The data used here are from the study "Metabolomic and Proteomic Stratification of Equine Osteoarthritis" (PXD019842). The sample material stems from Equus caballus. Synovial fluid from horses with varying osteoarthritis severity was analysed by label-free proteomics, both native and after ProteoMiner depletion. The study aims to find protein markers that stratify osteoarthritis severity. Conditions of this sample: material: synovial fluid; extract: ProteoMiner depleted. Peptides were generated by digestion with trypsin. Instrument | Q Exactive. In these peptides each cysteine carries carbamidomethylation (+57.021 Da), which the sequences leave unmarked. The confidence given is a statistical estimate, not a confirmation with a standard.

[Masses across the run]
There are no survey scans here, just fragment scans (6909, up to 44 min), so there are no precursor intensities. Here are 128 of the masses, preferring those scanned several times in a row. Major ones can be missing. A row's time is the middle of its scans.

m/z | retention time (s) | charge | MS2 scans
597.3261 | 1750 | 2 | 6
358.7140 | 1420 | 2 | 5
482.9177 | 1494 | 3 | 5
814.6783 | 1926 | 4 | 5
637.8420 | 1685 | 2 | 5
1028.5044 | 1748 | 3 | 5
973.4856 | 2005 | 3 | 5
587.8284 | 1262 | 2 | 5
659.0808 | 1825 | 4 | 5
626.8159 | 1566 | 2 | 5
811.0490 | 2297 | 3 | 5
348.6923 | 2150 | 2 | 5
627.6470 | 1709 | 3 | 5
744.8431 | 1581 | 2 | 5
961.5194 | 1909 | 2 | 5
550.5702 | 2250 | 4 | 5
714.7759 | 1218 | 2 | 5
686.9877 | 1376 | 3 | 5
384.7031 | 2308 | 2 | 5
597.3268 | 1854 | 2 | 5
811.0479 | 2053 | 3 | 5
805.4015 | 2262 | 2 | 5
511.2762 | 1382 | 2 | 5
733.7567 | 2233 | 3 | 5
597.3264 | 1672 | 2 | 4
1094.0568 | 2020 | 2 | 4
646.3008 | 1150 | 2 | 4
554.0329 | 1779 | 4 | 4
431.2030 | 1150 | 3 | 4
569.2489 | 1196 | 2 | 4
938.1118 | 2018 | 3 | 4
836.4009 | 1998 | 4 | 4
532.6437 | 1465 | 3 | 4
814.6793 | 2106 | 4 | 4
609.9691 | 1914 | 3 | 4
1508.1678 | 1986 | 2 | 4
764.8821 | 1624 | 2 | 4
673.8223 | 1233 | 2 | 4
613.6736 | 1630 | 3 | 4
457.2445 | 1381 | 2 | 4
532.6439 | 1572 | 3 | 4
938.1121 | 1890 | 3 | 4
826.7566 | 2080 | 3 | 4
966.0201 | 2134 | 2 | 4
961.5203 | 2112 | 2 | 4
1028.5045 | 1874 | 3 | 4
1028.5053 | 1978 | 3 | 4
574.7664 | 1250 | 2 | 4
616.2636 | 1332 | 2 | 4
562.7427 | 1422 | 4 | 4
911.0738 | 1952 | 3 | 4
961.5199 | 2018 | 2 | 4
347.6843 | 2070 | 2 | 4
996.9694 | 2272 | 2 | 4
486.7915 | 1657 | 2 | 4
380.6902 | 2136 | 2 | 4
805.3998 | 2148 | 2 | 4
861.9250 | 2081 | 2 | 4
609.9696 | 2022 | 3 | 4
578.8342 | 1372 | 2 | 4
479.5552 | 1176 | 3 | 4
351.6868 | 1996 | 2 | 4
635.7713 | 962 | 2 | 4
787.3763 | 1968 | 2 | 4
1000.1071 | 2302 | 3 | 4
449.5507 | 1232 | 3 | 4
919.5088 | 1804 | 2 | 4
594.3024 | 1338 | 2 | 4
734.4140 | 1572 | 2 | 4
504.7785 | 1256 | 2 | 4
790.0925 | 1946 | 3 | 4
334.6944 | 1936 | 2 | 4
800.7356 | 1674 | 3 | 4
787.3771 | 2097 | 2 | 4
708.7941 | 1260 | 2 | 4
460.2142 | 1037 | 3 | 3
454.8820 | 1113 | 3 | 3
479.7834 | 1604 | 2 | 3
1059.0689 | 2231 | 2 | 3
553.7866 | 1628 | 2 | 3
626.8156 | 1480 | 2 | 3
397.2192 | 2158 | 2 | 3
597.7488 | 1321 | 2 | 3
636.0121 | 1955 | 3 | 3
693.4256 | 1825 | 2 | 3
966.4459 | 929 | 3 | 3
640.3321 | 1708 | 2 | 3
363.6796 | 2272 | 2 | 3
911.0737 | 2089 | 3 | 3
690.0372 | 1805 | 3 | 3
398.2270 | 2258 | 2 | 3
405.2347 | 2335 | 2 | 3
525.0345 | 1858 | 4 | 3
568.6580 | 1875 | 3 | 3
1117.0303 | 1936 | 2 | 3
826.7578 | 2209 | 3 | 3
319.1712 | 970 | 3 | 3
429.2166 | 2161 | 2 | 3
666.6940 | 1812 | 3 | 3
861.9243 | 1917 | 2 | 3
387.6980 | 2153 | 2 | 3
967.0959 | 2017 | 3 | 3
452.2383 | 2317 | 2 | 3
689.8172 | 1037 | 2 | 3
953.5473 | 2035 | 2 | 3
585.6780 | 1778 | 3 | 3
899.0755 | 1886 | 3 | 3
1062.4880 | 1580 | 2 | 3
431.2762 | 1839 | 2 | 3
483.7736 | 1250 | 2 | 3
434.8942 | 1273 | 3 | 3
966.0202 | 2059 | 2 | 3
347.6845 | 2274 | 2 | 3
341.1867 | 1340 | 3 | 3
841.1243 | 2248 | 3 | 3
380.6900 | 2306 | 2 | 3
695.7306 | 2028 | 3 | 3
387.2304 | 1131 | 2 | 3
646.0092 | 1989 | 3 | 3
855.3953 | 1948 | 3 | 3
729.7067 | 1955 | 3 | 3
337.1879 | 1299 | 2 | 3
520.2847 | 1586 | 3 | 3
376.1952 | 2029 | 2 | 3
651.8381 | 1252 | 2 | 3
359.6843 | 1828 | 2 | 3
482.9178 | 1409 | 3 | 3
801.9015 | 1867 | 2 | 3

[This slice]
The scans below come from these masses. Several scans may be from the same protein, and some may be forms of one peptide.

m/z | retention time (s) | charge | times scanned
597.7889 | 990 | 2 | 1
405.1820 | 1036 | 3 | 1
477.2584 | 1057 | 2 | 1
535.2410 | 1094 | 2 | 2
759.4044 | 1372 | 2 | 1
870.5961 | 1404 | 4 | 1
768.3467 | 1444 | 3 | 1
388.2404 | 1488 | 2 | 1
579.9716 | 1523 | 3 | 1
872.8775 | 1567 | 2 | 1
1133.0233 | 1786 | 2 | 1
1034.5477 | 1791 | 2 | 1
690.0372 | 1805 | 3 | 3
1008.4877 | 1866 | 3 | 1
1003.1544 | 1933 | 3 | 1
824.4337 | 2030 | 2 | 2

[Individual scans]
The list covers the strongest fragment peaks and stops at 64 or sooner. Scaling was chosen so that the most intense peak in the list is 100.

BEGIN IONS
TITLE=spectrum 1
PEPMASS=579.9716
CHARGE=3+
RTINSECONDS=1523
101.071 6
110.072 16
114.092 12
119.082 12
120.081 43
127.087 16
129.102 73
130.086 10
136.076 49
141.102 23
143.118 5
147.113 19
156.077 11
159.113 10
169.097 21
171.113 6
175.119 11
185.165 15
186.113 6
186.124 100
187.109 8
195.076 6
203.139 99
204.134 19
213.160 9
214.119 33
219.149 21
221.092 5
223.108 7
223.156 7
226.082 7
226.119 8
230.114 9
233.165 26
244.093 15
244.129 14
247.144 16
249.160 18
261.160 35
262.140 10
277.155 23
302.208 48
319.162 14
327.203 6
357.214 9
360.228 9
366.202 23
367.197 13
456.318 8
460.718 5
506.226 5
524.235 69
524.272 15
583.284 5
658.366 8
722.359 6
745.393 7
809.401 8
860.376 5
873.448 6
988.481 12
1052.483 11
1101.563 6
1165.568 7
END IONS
Best match: NVIFVIDQSGSM[+15.9949]AGRK
P(correct): 0.90
Fragment assignments: y1+ (147.113) | y7+ (722.359) | y8+ (809.401) | y10+ (1052.483) | y11+ (1165.568) | y11++ (583.284) | b2+ (214.119) | b3+ (327.203) | y1-H2O+ (129.102) | y1-NH3+ (130.086) | y7-CH4SO+ (658.366) | y8-CH4SO+ (745.393) | y9-CH4SO+ (873.448) | y9-NH3++ (460.718) | y10-CH4SO+ (988.481) | y11-CH4SO+ (1101.563) | a2+ (186.124) | internal VIF (360.228) | Q immonium (101.071) | F immonium (120.081)

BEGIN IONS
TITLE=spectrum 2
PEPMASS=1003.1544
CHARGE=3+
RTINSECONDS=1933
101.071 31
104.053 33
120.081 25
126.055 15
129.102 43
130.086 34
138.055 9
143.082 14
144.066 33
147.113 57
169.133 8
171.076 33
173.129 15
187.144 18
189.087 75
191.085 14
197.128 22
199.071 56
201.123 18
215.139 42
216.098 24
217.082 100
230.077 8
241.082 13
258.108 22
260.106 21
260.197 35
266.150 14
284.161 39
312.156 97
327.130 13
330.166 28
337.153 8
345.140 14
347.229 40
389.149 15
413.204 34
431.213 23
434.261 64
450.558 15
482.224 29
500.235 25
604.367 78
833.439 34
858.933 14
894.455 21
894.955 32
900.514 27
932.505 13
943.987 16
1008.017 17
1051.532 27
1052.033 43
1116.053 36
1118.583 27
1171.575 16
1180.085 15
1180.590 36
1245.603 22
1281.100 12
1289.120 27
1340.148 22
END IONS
Best match: DTLTSMQESQVAQQARDWVNDGLSSLK
P(correct): 0.99
Fragment assignments: y1+ (147.113) | y2+ (260.197) | y3+ (347.229) | y4+ (434.261) | y6+ (604.367) | y8+ (833.439) | y9+ (932.505) | y10+ (1118.583) | y15++ (858.933) | y16++ (894.455) | y17++ (943.987) | y18++ (1008.017) | y19++ (1051.532) | y20++ (1116.053) | y21++ (1180.085) | y22++ (1245.603) | y23++ (1289.120) | b2+ (217.082) | b3+ (330.166) | b4+ (431.213) | y1-H2O+ (129.102) | y1-NH3+ (130.086) | y21-NH3++ (1171.575) | b2-H2O+ (199.071) | b3-H2O+ (312.156) | b4-H2O+ (413.204) | b5-H2O+ (500.235) | a2+ (189.087) | internal LS-CO (173.129) | internal TL-CO (187.144) | internal TL-H2O (197.128) | internal LS (201.123) | internal TL (215.139) | internal SQ (216.098) | internal ND (230.077) | internal QE (258.108) | internal MQ (260.106) | internal QES-H2O (327.130) | internal QES (345.140) | internal MQE (389.149) | Q immonium (101.071) | M immonium (104.053) | y16++ 13C (894.955) | y19++ 13C (1052.033) | y21++ 13C (1180.590)

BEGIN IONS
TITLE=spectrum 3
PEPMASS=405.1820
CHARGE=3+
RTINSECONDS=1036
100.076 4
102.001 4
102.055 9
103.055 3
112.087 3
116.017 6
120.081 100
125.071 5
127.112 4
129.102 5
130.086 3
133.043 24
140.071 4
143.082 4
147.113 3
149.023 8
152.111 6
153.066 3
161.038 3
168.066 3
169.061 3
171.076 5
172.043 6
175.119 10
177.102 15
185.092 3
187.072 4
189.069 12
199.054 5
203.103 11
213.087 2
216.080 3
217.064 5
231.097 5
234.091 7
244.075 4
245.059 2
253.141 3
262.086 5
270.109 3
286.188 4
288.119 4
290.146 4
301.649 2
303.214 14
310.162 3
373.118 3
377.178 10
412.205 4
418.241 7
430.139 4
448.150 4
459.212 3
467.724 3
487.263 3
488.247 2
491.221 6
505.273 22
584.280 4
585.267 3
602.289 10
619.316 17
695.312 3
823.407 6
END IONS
Best match: CTEGFNSDRK
P(correct): 0.99
Fragment assignments: y1+ (147.113) | y2+ (303.214) | y2++ (152.111) | y3+ (418.241) | y4+ (505.273) | y4++ (253.141) | y5+ (619.316) | y5++ (310.162) | y7+ (823.407) | y7++ (412.205) | b2+ (262.086) | b4+ (448.150) | y1-H2O+ (129.102) | y1-NH3+ (130.086) | y2-NH3+ (286.188) | y4-H2O+ (487.263) | y4-NH3+ (488.247) | y5-NH3+ (602.289) | y5-NH3++ (301.649) | y8-H2O++ (467.724) | b2-H2O+ (244.075) | b3-H2O+ (373.118) | b4-H2O+ (430.139) | a1+ (133.043) | a2+ (234.091) | internal EG-H2O (169.061) | internal EG (187.072) | internal TE-CO (203.103) | internal TE-H2O (213.087) | internal TE (231.097) | internal TEG-H2O (270.109) | internal TEG (288.119) | E immonium (102.055) | R-NH3 immonium (112.087) | F immonium (120.081)

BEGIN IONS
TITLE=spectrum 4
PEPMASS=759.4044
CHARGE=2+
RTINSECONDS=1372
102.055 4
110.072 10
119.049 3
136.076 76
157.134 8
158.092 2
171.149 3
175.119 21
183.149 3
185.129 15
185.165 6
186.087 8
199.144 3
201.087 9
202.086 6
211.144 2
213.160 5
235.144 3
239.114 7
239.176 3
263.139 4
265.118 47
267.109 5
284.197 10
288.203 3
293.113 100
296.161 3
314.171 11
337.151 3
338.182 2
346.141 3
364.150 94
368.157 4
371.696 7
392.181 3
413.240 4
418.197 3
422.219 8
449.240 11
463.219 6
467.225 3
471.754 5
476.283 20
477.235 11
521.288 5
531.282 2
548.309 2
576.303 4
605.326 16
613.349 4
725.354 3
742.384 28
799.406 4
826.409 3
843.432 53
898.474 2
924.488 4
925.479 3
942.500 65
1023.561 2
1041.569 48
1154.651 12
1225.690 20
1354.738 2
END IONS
Best match: YEALVVTHESTIR
P(correct): 0.99
Fragment assignments: y1+ (175.119) | y2+ (288.203) | y4+ (476.283) | y5+ (605.326) | y6+ (742.384) | y6++ (371.696) | y7+ (843.432) | y7++ (422.219) | y8+ (942.500) | y8++ (471.754) | y9+ (1041.569) | y9++ (521.288) | y10+ (1154.651) | y11+ (1225.690) | y11++ (613.349) | y12+ (1354.738) | b2+ (293.113) | b3+ (364.150) | b4+ (477.235) | b5+ (576.303) | y1-NH3+ (158.092) | y6-NH3+ (725.354) | y7-NH3+ (826.409) | y8-H2O+ (924.488) | y8-NH3+ (925.479) | y9-H2O+ (1023.561) | b3-H2O+ (346.141) | a2+ (265.118) | a4+ (449.240) | a5+ (548.309) | internal AL-CO (157.134) | internal VV-CO (171.149) | internal AL (185.129) | internal LV-CO (185.165) | internal VV (199.144) | internal EA (201.087) | internal LV (213.160) | internal TH (239.114) | internal HE (267.109) | internal ALV (284.197) | internal EAL-H2O (296.161) | internal EAL (314.171) | internal VTH (338.182) | internal THE (368.157) | internal EALV (413.240) | internal VTHE (467.225) | E immonium (102.055) | H immonium (110.072) | Y immonium (136.076)

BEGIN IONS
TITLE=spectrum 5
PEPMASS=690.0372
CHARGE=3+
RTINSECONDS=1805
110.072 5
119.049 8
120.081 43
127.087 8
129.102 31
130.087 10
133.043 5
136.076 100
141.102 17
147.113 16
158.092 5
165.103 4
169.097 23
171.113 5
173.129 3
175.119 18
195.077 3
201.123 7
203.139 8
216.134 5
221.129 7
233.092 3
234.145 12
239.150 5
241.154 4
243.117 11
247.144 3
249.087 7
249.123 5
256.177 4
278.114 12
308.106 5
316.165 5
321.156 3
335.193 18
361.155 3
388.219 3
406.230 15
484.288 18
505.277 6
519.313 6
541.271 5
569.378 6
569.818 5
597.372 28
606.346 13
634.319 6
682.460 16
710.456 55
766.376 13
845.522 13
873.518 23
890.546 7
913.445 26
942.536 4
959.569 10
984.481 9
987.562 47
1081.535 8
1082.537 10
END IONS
Best match: VRVELLYNPAFCSLATSK
P(correct): 0.99
Fragment assignments: y1+ (147.113) | y2+ (234.145) | y3+ (335.193) | y4+ (406.230) | y5+ (519.313) | y6+ (606.346) | y7+ (766.376) | y8+ (913.445) | y9+ (984.481) | y10+ (1081.535) | y10++ (541.271) | b2+ (256.177) | b4+ (484.288) | b5+ (597.372) | b6+ (710.456) | b7+ (873.518) | b8+ (987.562) | y1-H2O+ (129.102) | y1-NH3+ (130.087) | y2-H2O+ (216.134) | y4-H2O+ (388.219) | b2-NH3+ (239.150) | b2-NH3++ (120.081) | b10-NH3++ (569.818) | a5+ (569.378) | a6+ (682.460) | a7+ (845.522) | a8+ (959.569) | internal PA-CO (141.102) | internal PA (169.097) | internal SL-CO (173.129) | internal SL (201.123) | internal YN (278.114) | internal FC (308.106) | internal PAF (316.165) | internal CSL (361.155) | C(cam) immonium (133.043) | Y immonium (136.076) | y10+ 13C (1082.537)

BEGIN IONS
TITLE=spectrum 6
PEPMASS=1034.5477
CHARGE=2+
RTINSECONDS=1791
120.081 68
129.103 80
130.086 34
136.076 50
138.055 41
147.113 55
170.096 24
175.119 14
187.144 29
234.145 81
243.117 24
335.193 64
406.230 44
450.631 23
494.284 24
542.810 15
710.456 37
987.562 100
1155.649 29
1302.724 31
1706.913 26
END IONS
The same neutral mass as scan 5, at another charge and at about the same time. The peaks in common include that scan's b6+, b8+, y1+, y2+, y3+ and y4+.
Best match: VRVELLYNPAFCSLATSK
P(correct): 0.99
Fragment assignments: y1+ (147.113) | y2+ (234.145) | y3+ (335.193) | y4+ (406.230) | b6+ (710.456) | b8+ (987.562) | b9++ (542.810) | b10+ (1155.649) | b11+ (1302.724) | y1-H2O+ (129.103) | y1-NH3+ (130.086) | F immonium (120.081) | Y immonium (136.076)

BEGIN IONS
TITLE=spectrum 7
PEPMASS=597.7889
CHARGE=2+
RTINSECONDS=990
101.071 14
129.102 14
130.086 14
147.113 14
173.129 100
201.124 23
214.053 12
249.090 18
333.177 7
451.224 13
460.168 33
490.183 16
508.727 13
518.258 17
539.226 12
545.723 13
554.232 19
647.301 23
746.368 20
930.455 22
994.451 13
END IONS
Best match: TVTM[+15.9949]VEGQGEK
P(correct): 0.99
Fragment assignments: y1+ (147.113) | y3+ (333.177) | y5+ (518.258) | y6+ (647.301) | y7+ (746.368) | y9+ (994.451) | b2+ (201.124) | y1-H2O+ (129.102) | y1-NH3+ (130.086) | y9-CH4SO+ (930.455) | a2+ (173.129) | internal TM[+15.9949] (249.090) | Q immonium (101.071)

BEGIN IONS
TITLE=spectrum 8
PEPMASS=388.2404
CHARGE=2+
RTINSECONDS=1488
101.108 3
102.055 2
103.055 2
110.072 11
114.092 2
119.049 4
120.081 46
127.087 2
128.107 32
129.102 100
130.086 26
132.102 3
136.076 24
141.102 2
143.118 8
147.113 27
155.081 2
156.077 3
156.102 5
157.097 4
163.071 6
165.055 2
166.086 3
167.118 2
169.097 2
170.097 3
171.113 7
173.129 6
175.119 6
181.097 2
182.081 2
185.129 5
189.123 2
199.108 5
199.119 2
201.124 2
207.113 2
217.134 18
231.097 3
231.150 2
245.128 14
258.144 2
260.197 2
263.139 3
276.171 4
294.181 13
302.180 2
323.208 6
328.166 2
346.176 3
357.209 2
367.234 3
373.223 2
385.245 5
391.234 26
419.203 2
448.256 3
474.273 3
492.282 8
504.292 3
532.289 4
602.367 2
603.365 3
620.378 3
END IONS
Best match: LAVTPFK
P(correct): 0.98
Fragment assignments: y1+ (147.113) | y2+ (294.181) | y3+ (391.234) | y4+ (492.282) | b2+ (185.129) | b4+ (385.245) | y1-H2O+ (129.102) | y1-NH3+ (130.086) | y2-H2O+ (276.171) | y3-H2O+ (373.223) | y4-H2O+ (474.273) | b2-H2O+ (167.118) | b4-H2O+ (367.234) | internal TPF-H2O (328.166) | internal TPF (346.176) | K immonium (101.108) | F immonium (120.081)

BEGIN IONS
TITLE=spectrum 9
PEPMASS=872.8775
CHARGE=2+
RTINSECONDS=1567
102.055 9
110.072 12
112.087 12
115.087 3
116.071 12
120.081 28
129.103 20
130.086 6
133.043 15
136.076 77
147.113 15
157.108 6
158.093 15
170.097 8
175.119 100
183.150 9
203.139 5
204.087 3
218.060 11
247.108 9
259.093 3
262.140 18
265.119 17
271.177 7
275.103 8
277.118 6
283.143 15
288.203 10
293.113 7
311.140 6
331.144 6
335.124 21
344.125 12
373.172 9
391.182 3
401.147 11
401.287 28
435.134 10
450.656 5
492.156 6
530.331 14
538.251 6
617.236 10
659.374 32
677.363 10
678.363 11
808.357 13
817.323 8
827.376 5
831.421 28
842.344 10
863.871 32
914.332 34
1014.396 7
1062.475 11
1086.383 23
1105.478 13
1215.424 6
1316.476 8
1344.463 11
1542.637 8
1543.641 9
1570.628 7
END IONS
Best match: EYCGIPGDGDEELLR with a sodium ion in place of a proton (+21.982 Da); the site is not settled
P(correct): 0.90
Fragment assignments: y1+ (175.119) | y2+ (288.203) | y3+ (401.287) | y4+ (530.331) | y5+ (659.374) | y7+ (831.421) | y14++ (808.357) | b2+ (293.113) | b8+ (914.332) | b10+ (1086.383) | b11+ (1215.424) | b12+ (1344.463) | b14+ (1570.628) | y1-H2O+ (157.108) | y1-NH3+ (158.093) | y2-NH3+ (271.177) | y10-NH3+ (1105.478) | b2-H2O+ (275.103) | b3-H2O+ (435.134) | b4-H2O+ (492.156) | a1+ (102.055) | a2+ (265.119) | a12+ (1316.476) | a14+ (1542.637) | prec-H2O++ (863.871) | internal CG (218.060) | internal EE (259.093) | internal CGI (331.144) | R-NH3 immonium (112.087) | C(cam) immonium (133.043) | Y immonium (136.076) | a14+ 13C (1543.641)

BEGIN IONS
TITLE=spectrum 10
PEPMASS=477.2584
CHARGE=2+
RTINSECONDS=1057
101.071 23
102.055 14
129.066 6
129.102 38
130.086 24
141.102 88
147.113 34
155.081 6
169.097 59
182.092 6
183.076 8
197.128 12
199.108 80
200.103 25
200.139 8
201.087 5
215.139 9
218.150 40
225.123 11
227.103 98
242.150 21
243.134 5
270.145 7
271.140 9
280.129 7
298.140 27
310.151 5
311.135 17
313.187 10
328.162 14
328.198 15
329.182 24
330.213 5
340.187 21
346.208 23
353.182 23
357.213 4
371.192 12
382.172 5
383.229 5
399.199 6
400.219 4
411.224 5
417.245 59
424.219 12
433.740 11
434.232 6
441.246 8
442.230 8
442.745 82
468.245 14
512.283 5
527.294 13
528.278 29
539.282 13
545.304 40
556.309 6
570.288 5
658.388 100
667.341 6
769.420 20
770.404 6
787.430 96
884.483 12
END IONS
Best match: TPTEHLQK
P(correct): 0.40
Lower-ranked matches: QLEAEVHK (prob. 0.15)
More than one peptide fits the precursor and some of the fragments.
Fragment assignments (best match): y1+ (147.113) | b2+ (199.108) | y1-H2O+ (129.102) | y1-NH3+ (130.086) | prec-H2O++ (468.245) | Q immonium (101.071) | E immonium (102.055)

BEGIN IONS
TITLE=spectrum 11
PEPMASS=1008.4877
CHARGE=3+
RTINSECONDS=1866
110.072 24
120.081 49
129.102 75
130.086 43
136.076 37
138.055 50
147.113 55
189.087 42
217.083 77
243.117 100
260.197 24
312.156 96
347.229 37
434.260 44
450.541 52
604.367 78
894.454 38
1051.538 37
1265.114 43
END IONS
Relative to scan 2, this peptide measures about 16.00 Da heavier. Shared peaks include that scan's b2+, y1+, y2+, y3+, y4+, y6+, y16++ and y19++.
Best match: DTLTSM[+15.9949]QESQVAQQARDWVNDGLSSLK
P(correct): 0.90
Fragment assignments: y1+ (147.113) | y2+ (260.197) | y3+ (347.229) | y4+ (434.260) | y6+ (604.367) | y16++ (894.454) | y19++ (1051.538) | b2+ (217.083) | y1-H2O+ (129.102) | y1-NH3+ (130.086) | b3-H2O+ (312.156) | a2+ (189.087)

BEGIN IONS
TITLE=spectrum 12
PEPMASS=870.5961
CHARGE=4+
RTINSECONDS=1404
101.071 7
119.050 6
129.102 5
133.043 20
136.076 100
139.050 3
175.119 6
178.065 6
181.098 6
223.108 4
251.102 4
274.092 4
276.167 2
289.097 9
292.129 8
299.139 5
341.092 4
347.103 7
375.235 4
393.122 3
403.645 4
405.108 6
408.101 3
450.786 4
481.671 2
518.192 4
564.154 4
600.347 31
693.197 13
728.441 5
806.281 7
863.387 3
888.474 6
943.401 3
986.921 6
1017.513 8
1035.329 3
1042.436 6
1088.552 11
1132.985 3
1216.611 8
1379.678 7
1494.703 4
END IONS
Best match: CQCDELCSYYQSCCADYQAECKPQVTR
P(correct): 0.99
Fragment assignments: y1+ (175.119) | y2+ (276.167) | y3+ (375.235) | y5+ (600.347) | y6+ (728.441) | y7+ (888.474) | y8+ (1017.513) | y9+ (1088.552) | y10+ (1216.611) | y11+ (1379.678) | y12+ (1494.703) | y14++ (863.387) | y15++ (943.401) | y16++ (986.921) | b2+ (289.097) | b4+ (564.154) | b5+ (693.197) | b6+ (806.281) | y17-NH3++ (1042.436) | b8-H2O+ (1035.329) | a1+ (133.043) | internal SY-CO (223.108) | internal SY (251.102) | internal YQ (292.129) | internal CAD (347.103) | internal CDE (405.108) | internal SCC (408.101) | internal CDEL (518.192) | Q immonium (101.071) | Y immonium (136.076)

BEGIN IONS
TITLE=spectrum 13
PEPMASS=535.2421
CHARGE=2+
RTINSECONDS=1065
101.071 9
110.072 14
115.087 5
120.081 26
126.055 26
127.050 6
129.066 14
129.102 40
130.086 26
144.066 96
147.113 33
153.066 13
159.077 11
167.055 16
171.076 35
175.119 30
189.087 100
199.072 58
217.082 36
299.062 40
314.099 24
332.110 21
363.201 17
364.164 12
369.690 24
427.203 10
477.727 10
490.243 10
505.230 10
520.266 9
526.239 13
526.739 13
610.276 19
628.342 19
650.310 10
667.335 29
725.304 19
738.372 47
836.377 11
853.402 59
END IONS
Best match: DTDAFRGCK
P(correct): 0.99
Fragment assignments: y1+ (147.113) | y3+ (364.164) | y4+ (520.266) | y5+ (667.335) | y6+ (738.372) | y6++ (369.690) | y7+ (853.402) | y7++ (427.203) | y8++ (477.727) | b2+ (217.082) | b3+ (332.110) | y1-H2O+ (129.102) | y1-NH3+ (130.086) | y5-NH3+ (650.310) | y7-NH3+ (836.377) | b2-H2O+ (199.072) | b3-H2O+ (314.099) | a2+ (189.087) | prec-H2O++ (526.239) | internal DAFR (490.243) | F immonium (120.081) | prec-H2O++ 13C (526.739)

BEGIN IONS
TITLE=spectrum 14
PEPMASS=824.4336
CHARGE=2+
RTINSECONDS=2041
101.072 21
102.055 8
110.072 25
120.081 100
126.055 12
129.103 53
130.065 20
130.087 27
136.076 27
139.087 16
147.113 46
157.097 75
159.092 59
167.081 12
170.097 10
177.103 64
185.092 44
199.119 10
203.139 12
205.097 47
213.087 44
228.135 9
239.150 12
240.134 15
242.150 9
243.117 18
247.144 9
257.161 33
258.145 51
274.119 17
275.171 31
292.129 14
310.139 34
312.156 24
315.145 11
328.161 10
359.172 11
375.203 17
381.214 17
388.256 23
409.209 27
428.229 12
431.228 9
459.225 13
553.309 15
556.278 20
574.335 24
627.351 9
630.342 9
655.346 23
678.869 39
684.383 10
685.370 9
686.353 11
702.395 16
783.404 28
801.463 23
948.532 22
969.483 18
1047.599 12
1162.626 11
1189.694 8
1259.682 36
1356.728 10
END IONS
Best match: GFSPPDVFVQWLQK
P(correct): 0.99
Fragment assignments: y1+ (147.113) | y2+ (275.171) | y3+ (388.256) | y4+ (574.335) | y5+ (702.395) | y6+ (801.463) | y7+ (948.532) | y8+ (1047.599) | y9+ (1162.626) | y10+ (1259.682) | y10++ (630.342) | y11+ (1356.728) | y11++ (678.869) | b2+ (205.097) | b3+ (292.129) | y1-H2O+ (129.103) | y1-NH3+ (130.087) | y2-H2O+ (257.161) | y2-NH3+ (258.145) | y5-NH3+ (685.370) | b3-H2O+ (274.119) | a2+ (177.103) | internal SP-CO (157.097) | internal SP-H2O (167.081) | internal SP (185.092) | internal PD (213.087) | internal VQ (228.135) | internal LQ (242.150) | internal VF (247.144) | internal PPD (310.139) | internal PDV (312.156) | internal QW (315.145) | internal FVQ (375.203) | internal PPDV (409.209) | internal QWL (428.229) | internal PDVF (459.225) | internal PPDVF (556.278) | internal PPDVFV (655.346) | internal PDVFVQ (686.353) | Q immonium (101.072) | F immonium (120.081) | W immonium (159.092)

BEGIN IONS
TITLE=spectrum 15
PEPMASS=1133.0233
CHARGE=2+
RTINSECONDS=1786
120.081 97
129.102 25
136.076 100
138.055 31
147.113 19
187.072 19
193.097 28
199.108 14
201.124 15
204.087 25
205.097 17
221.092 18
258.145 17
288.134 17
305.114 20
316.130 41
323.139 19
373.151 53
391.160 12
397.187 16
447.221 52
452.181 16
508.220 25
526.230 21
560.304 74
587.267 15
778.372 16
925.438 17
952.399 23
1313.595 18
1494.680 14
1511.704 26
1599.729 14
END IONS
Best match: EGFGYLSPTGTTEFW[+31.9898]LGNEK
P(correct): 0.40
Fragment assignments: y1+ (147.113) | y4+ (447.221) | y5+ (560.304) | y6+ (778.372) | y7+ (925.438) | y11+ (1313.595) | y13+ (1511.704) | b2+ (187.072) | b4+ (391.160) | y1-H2O+ (129.102) | y2-H2O+ (258.145) | y13-NH3+ (1494.680) | b3-H2O+ (316.130) | b4-H2O+ (373.151) | internal GY-CO (193.097) | internal PT (199.108) | internal LS (201.124) | internal GF (205.097) | internal GY (221.092) | internal PTGTTE (587.267) | F immonium (120.081) | Y immonium (136.076)

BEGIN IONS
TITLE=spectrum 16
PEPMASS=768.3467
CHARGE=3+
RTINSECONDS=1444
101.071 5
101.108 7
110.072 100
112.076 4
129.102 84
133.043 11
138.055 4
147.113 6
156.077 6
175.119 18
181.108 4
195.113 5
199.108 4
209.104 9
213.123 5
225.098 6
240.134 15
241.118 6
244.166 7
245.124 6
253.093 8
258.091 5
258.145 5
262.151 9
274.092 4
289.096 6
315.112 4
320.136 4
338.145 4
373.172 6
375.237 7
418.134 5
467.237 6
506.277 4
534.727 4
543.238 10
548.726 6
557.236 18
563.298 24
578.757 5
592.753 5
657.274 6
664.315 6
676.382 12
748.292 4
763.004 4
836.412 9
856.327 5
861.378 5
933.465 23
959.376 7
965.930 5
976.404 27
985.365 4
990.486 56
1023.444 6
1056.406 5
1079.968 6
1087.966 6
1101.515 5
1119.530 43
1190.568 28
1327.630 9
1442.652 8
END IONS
Best match: KEDSCQLDHAEGPCLGMISR
P(correct): 0.99
Fragment assignments: y1+ (175.119) | y2+ (262.151) | y3+ (375.237) | y4+ (506.277) | y5+ (563.298) | y6+ (676.382) | y7+ (836.412) | y8+ (933.465) | y8++ (467.237) | y9+ (990.486) | y10+ (1119.530) | y11+ (1190.568) | y12+ (1327.630) | y12++ (664.315) | y13+ (1442.652) | y17++ (965.930) | y18++ (1023.444) | y19++ (1087.966) | b2+ (258.145) | b3+ (373.172) | b6+ (748.292) | b7+ (861.378) | b8+ (976.404) | b9++ (557.236) | b10++ (592.753) | b11++ (657.274) | y2-NH3+ (245.124) | y10-H2O+ (1101.515) | b2-H2O+ (240.134) | b2-NH3+ (241.118) | b8-NH3+ (959.376) | b9-NH3++ (548.726) | a1+ (101.108) | internal HA-CO (181.108) | internal HA (209.104) | internal DH-CO (225.098) | internal DH (253.093) | internal PC (258.091) | internal CQ (289.096) | internal GPC (315.112) | internal HAE-H2O (320.136) | internal HAE (338.145) | Q immonium (101.071) | H immonium (110.072) | C(cam) immonium (133.043)

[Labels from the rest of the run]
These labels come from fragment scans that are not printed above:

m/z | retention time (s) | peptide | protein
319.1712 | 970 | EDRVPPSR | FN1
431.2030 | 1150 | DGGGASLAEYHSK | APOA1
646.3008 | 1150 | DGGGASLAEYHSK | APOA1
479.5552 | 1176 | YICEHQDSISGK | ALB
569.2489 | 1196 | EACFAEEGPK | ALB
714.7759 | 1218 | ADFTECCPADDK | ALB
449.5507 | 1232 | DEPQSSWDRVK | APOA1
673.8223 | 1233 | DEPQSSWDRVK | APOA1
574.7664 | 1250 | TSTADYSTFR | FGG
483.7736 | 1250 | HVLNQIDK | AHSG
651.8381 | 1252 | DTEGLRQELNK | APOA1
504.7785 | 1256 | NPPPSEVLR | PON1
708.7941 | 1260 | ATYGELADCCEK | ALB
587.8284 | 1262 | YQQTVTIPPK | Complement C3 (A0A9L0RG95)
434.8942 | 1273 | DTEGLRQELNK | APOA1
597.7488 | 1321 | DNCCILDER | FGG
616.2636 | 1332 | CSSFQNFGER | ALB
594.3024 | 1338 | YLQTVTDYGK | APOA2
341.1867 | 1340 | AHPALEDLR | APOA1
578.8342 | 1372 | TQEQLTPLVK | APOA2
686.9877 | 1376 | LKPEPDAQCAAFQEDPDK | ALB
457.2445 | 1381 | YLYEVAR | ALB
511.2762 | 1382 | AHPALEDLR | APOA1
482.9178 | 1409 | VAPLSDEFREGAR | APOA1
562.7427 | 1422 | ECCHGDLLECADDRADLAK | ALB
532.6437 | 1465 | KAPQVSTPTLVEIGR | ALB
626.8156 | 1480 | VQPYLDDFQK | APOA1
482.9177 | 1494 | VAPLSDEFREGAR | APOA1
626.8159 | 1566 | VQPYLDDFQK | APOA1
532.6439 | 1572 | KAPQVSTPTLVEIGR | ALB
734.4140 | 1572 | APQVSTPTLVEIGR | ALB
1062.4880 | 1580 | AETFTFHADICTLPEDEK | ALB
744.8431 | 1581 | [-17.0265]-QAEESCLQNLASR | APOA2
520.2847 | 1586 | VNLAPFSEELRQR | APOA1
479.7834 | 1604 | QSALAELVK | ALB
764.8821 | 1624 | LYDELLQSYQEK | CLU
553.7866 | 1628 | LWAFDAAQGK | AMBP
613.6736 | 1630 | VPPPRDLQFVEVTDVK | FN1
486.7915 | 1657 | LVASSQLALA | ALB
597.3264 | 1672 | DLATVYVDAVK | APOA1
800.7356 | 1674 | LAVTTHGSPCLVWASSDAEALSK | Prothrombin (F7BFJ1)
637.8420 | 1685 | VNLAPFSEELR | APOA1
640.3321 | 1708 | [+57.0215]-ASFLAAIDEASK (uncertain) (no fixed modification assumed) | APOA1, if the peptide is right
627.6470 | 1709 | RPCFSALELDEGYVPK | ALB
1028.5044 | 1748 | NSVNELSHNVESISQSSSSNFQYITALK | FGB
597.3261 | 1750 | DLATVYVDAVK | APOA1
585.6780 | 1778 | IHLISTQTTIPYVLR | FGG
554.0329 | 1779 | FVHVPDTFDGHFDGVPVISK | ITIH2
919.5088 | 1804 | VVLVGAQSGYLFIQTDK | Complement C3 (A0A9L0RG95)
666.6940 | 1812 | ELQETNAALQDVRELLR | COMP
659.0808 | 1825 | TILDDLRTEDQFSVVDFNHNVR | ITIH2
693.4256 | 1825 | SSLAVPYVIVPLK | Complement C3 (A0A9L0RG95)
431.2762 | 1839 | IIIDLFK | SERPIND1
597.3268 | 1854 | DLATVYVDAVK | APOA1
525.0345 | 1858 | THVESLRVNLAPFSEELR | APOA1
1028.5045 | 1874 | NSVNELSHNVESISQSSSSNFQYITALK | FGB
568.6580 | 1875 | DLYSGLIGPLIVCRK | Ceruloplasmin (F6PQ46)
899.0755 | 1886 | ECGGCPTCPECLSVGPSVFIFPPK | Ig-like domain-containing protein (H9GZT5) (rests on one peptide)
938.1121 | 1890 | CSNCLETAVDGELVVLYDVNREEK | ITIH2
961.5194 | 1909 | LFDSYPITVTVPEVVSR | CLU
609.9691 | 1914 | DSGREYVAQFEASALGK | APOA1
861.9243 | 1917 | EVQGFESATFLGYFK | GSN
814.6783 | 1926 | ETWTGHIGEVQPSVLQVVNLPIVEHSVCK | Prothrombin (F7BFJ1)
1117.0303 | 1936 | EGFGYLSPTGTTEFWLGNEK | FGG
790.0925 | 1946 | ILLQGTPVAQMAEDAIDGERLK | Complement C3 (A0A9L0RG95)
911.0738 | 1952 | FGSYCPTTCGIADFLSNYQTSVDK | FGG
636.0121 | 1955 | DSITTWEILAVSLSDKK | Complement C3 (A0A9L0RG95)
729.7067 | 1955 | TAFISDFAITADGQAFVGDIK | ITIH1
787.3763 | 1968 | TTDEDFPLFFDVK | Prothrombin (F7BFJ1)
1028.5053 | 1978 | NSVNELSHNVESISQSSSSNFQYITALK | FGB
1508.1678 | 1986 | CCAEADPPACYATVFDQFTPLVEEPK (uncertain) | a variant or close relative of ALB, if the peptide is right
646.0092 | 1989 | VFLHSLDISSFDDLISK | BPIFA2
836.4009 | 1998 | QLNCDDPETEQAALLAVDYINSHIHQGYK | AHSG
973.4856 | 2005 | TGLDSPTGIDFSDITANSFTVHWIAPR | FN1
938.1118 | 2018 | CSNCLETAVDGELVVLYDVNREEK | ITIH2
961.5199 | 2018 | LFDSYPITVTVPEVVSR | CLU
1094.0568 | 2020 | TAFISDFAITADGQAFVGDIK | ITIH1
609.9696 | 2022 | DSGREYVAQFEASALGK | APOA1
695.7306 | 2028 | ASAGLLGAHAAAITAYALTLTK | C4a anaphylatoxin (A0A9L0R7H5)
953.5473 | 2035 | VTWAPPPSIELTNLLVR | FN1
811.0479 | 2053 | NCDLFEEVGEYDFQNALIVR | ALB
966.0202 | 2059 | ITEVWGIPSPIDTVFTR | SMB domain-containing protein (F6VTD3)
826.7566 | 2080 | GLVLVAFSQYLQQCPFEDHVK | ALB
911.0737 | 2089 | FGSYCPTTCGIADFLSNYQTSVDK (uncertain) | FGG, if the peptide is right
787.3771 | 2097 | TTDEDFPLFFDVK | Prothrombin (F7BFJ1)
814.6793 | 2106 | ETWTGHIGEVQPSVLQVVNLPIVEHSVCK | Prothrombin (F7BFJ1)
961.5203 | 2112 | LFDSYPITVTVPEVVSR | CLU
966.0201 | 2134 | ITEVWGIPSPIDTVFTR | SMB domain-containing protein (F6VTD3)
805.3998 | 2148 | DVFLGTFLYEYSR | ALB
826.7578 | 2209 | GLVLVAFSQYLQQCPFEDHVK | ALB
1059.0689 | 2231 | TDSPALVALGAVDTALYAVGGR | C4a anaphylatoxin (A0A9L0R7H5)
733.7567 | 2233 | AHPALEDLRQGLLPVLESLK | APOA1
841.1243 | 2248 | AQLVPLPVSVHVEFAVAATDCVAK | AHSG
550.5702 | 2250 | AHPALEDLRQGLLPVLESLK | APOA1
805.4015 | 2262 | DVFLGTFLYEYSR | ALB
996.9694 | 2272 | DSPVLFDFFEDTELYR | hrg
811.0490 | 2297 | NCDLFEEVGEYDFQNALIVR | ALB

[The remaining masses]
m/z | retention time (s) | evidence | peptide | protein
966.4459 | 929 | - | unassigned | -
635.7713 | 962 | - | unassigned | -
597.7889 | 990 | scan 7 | TVTM[+15.9949]VEGQGEK | CFP
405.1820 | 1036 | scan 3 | CTEGFNSDRK | VTN
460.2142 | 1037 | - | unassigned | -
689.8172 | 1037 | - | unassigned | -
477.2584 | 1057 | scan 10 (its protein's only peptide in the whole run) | TPTEHLQK (only a guess) | CASP8AP2, if the peptide is right (rests on one peptide)
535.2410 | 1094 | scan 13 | DTDAFRGCK | CHAD
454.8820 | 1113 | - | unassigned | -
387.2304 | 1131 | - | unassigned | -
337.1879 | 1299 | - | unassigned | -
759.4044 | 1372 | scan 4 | YEALVVTHESTIR | FGG
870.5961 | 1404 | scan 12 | CQCDELCSYYQSCCADYQAECKPQVTR | VTN
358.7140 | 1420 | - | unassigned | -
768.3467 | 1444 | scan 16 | KEDSCQLDHAEGPCLGMISR | AMBP
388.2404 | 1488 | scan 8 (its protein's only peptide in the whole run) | LAVTPFK | TMPO (rests on one peptide)
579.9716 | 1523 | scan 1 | NVIFVIDQSGSM[+15.9949]AGRK | ITIH4
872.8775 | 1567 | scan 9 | EYCGIPGDGDEELLR and a sodium ion in place of a proton (+21.982 Da), position not fixed by the fragments | AMBP
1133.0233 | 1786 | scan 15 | EGFGYLSPTGTTEFW[+31.9898]LGNEK (only a guess) | FGG, if the peptide is right
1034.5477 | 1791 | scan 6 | VRVELLYNPAFCSLATSK | Complement C3 (A0A9L0RG95)
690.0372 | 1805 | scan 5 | VRVELLYNPAFCSLATSK | Complement C3 (A0A9L0RG95)
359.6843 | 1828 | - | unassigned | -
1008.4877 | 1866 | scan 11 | DTLTSM[+15.9949]QESQVAQQARDWVNDGLSSLK | APOC3
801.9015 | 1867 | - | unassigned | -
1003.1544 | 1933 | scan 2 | DTLTSMQESQVAQQARDWVNDGLSSLK | APOC3
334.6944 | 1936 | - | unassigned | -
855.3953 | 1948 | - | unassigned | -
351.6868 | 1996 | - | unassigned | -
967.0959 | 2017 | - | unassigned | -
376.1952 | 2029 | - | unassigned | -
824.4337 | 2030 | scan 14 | GFSPPDVFVQWLQK | IGHM
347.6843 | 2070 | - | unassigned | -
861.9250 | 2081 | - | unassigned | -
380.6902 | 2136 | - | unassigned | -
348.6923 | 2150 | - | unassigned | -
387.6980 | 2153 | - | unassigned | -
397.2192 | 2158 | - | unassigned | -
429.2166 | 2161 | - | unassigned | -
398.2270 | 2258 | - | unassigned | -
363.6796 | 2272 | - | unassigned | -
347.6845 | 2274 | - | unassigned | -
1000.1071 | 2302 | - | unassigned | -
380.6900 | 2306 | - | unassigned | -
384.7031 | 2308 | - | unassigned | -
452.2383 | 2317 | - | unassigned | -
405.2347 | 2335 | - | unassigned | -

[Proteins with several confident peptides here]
- Scans 3 and 12: 2 peptides of Vitronectin (VTN, F6V881). These scans cover residues 28-64 of its 485 residues.
- Scans 9 and 16: 2 peptides of Protein AMBP (AMBP, A0A5F5PEG5). These scans cover residues 227-246 and 335-349 of its 352 residues.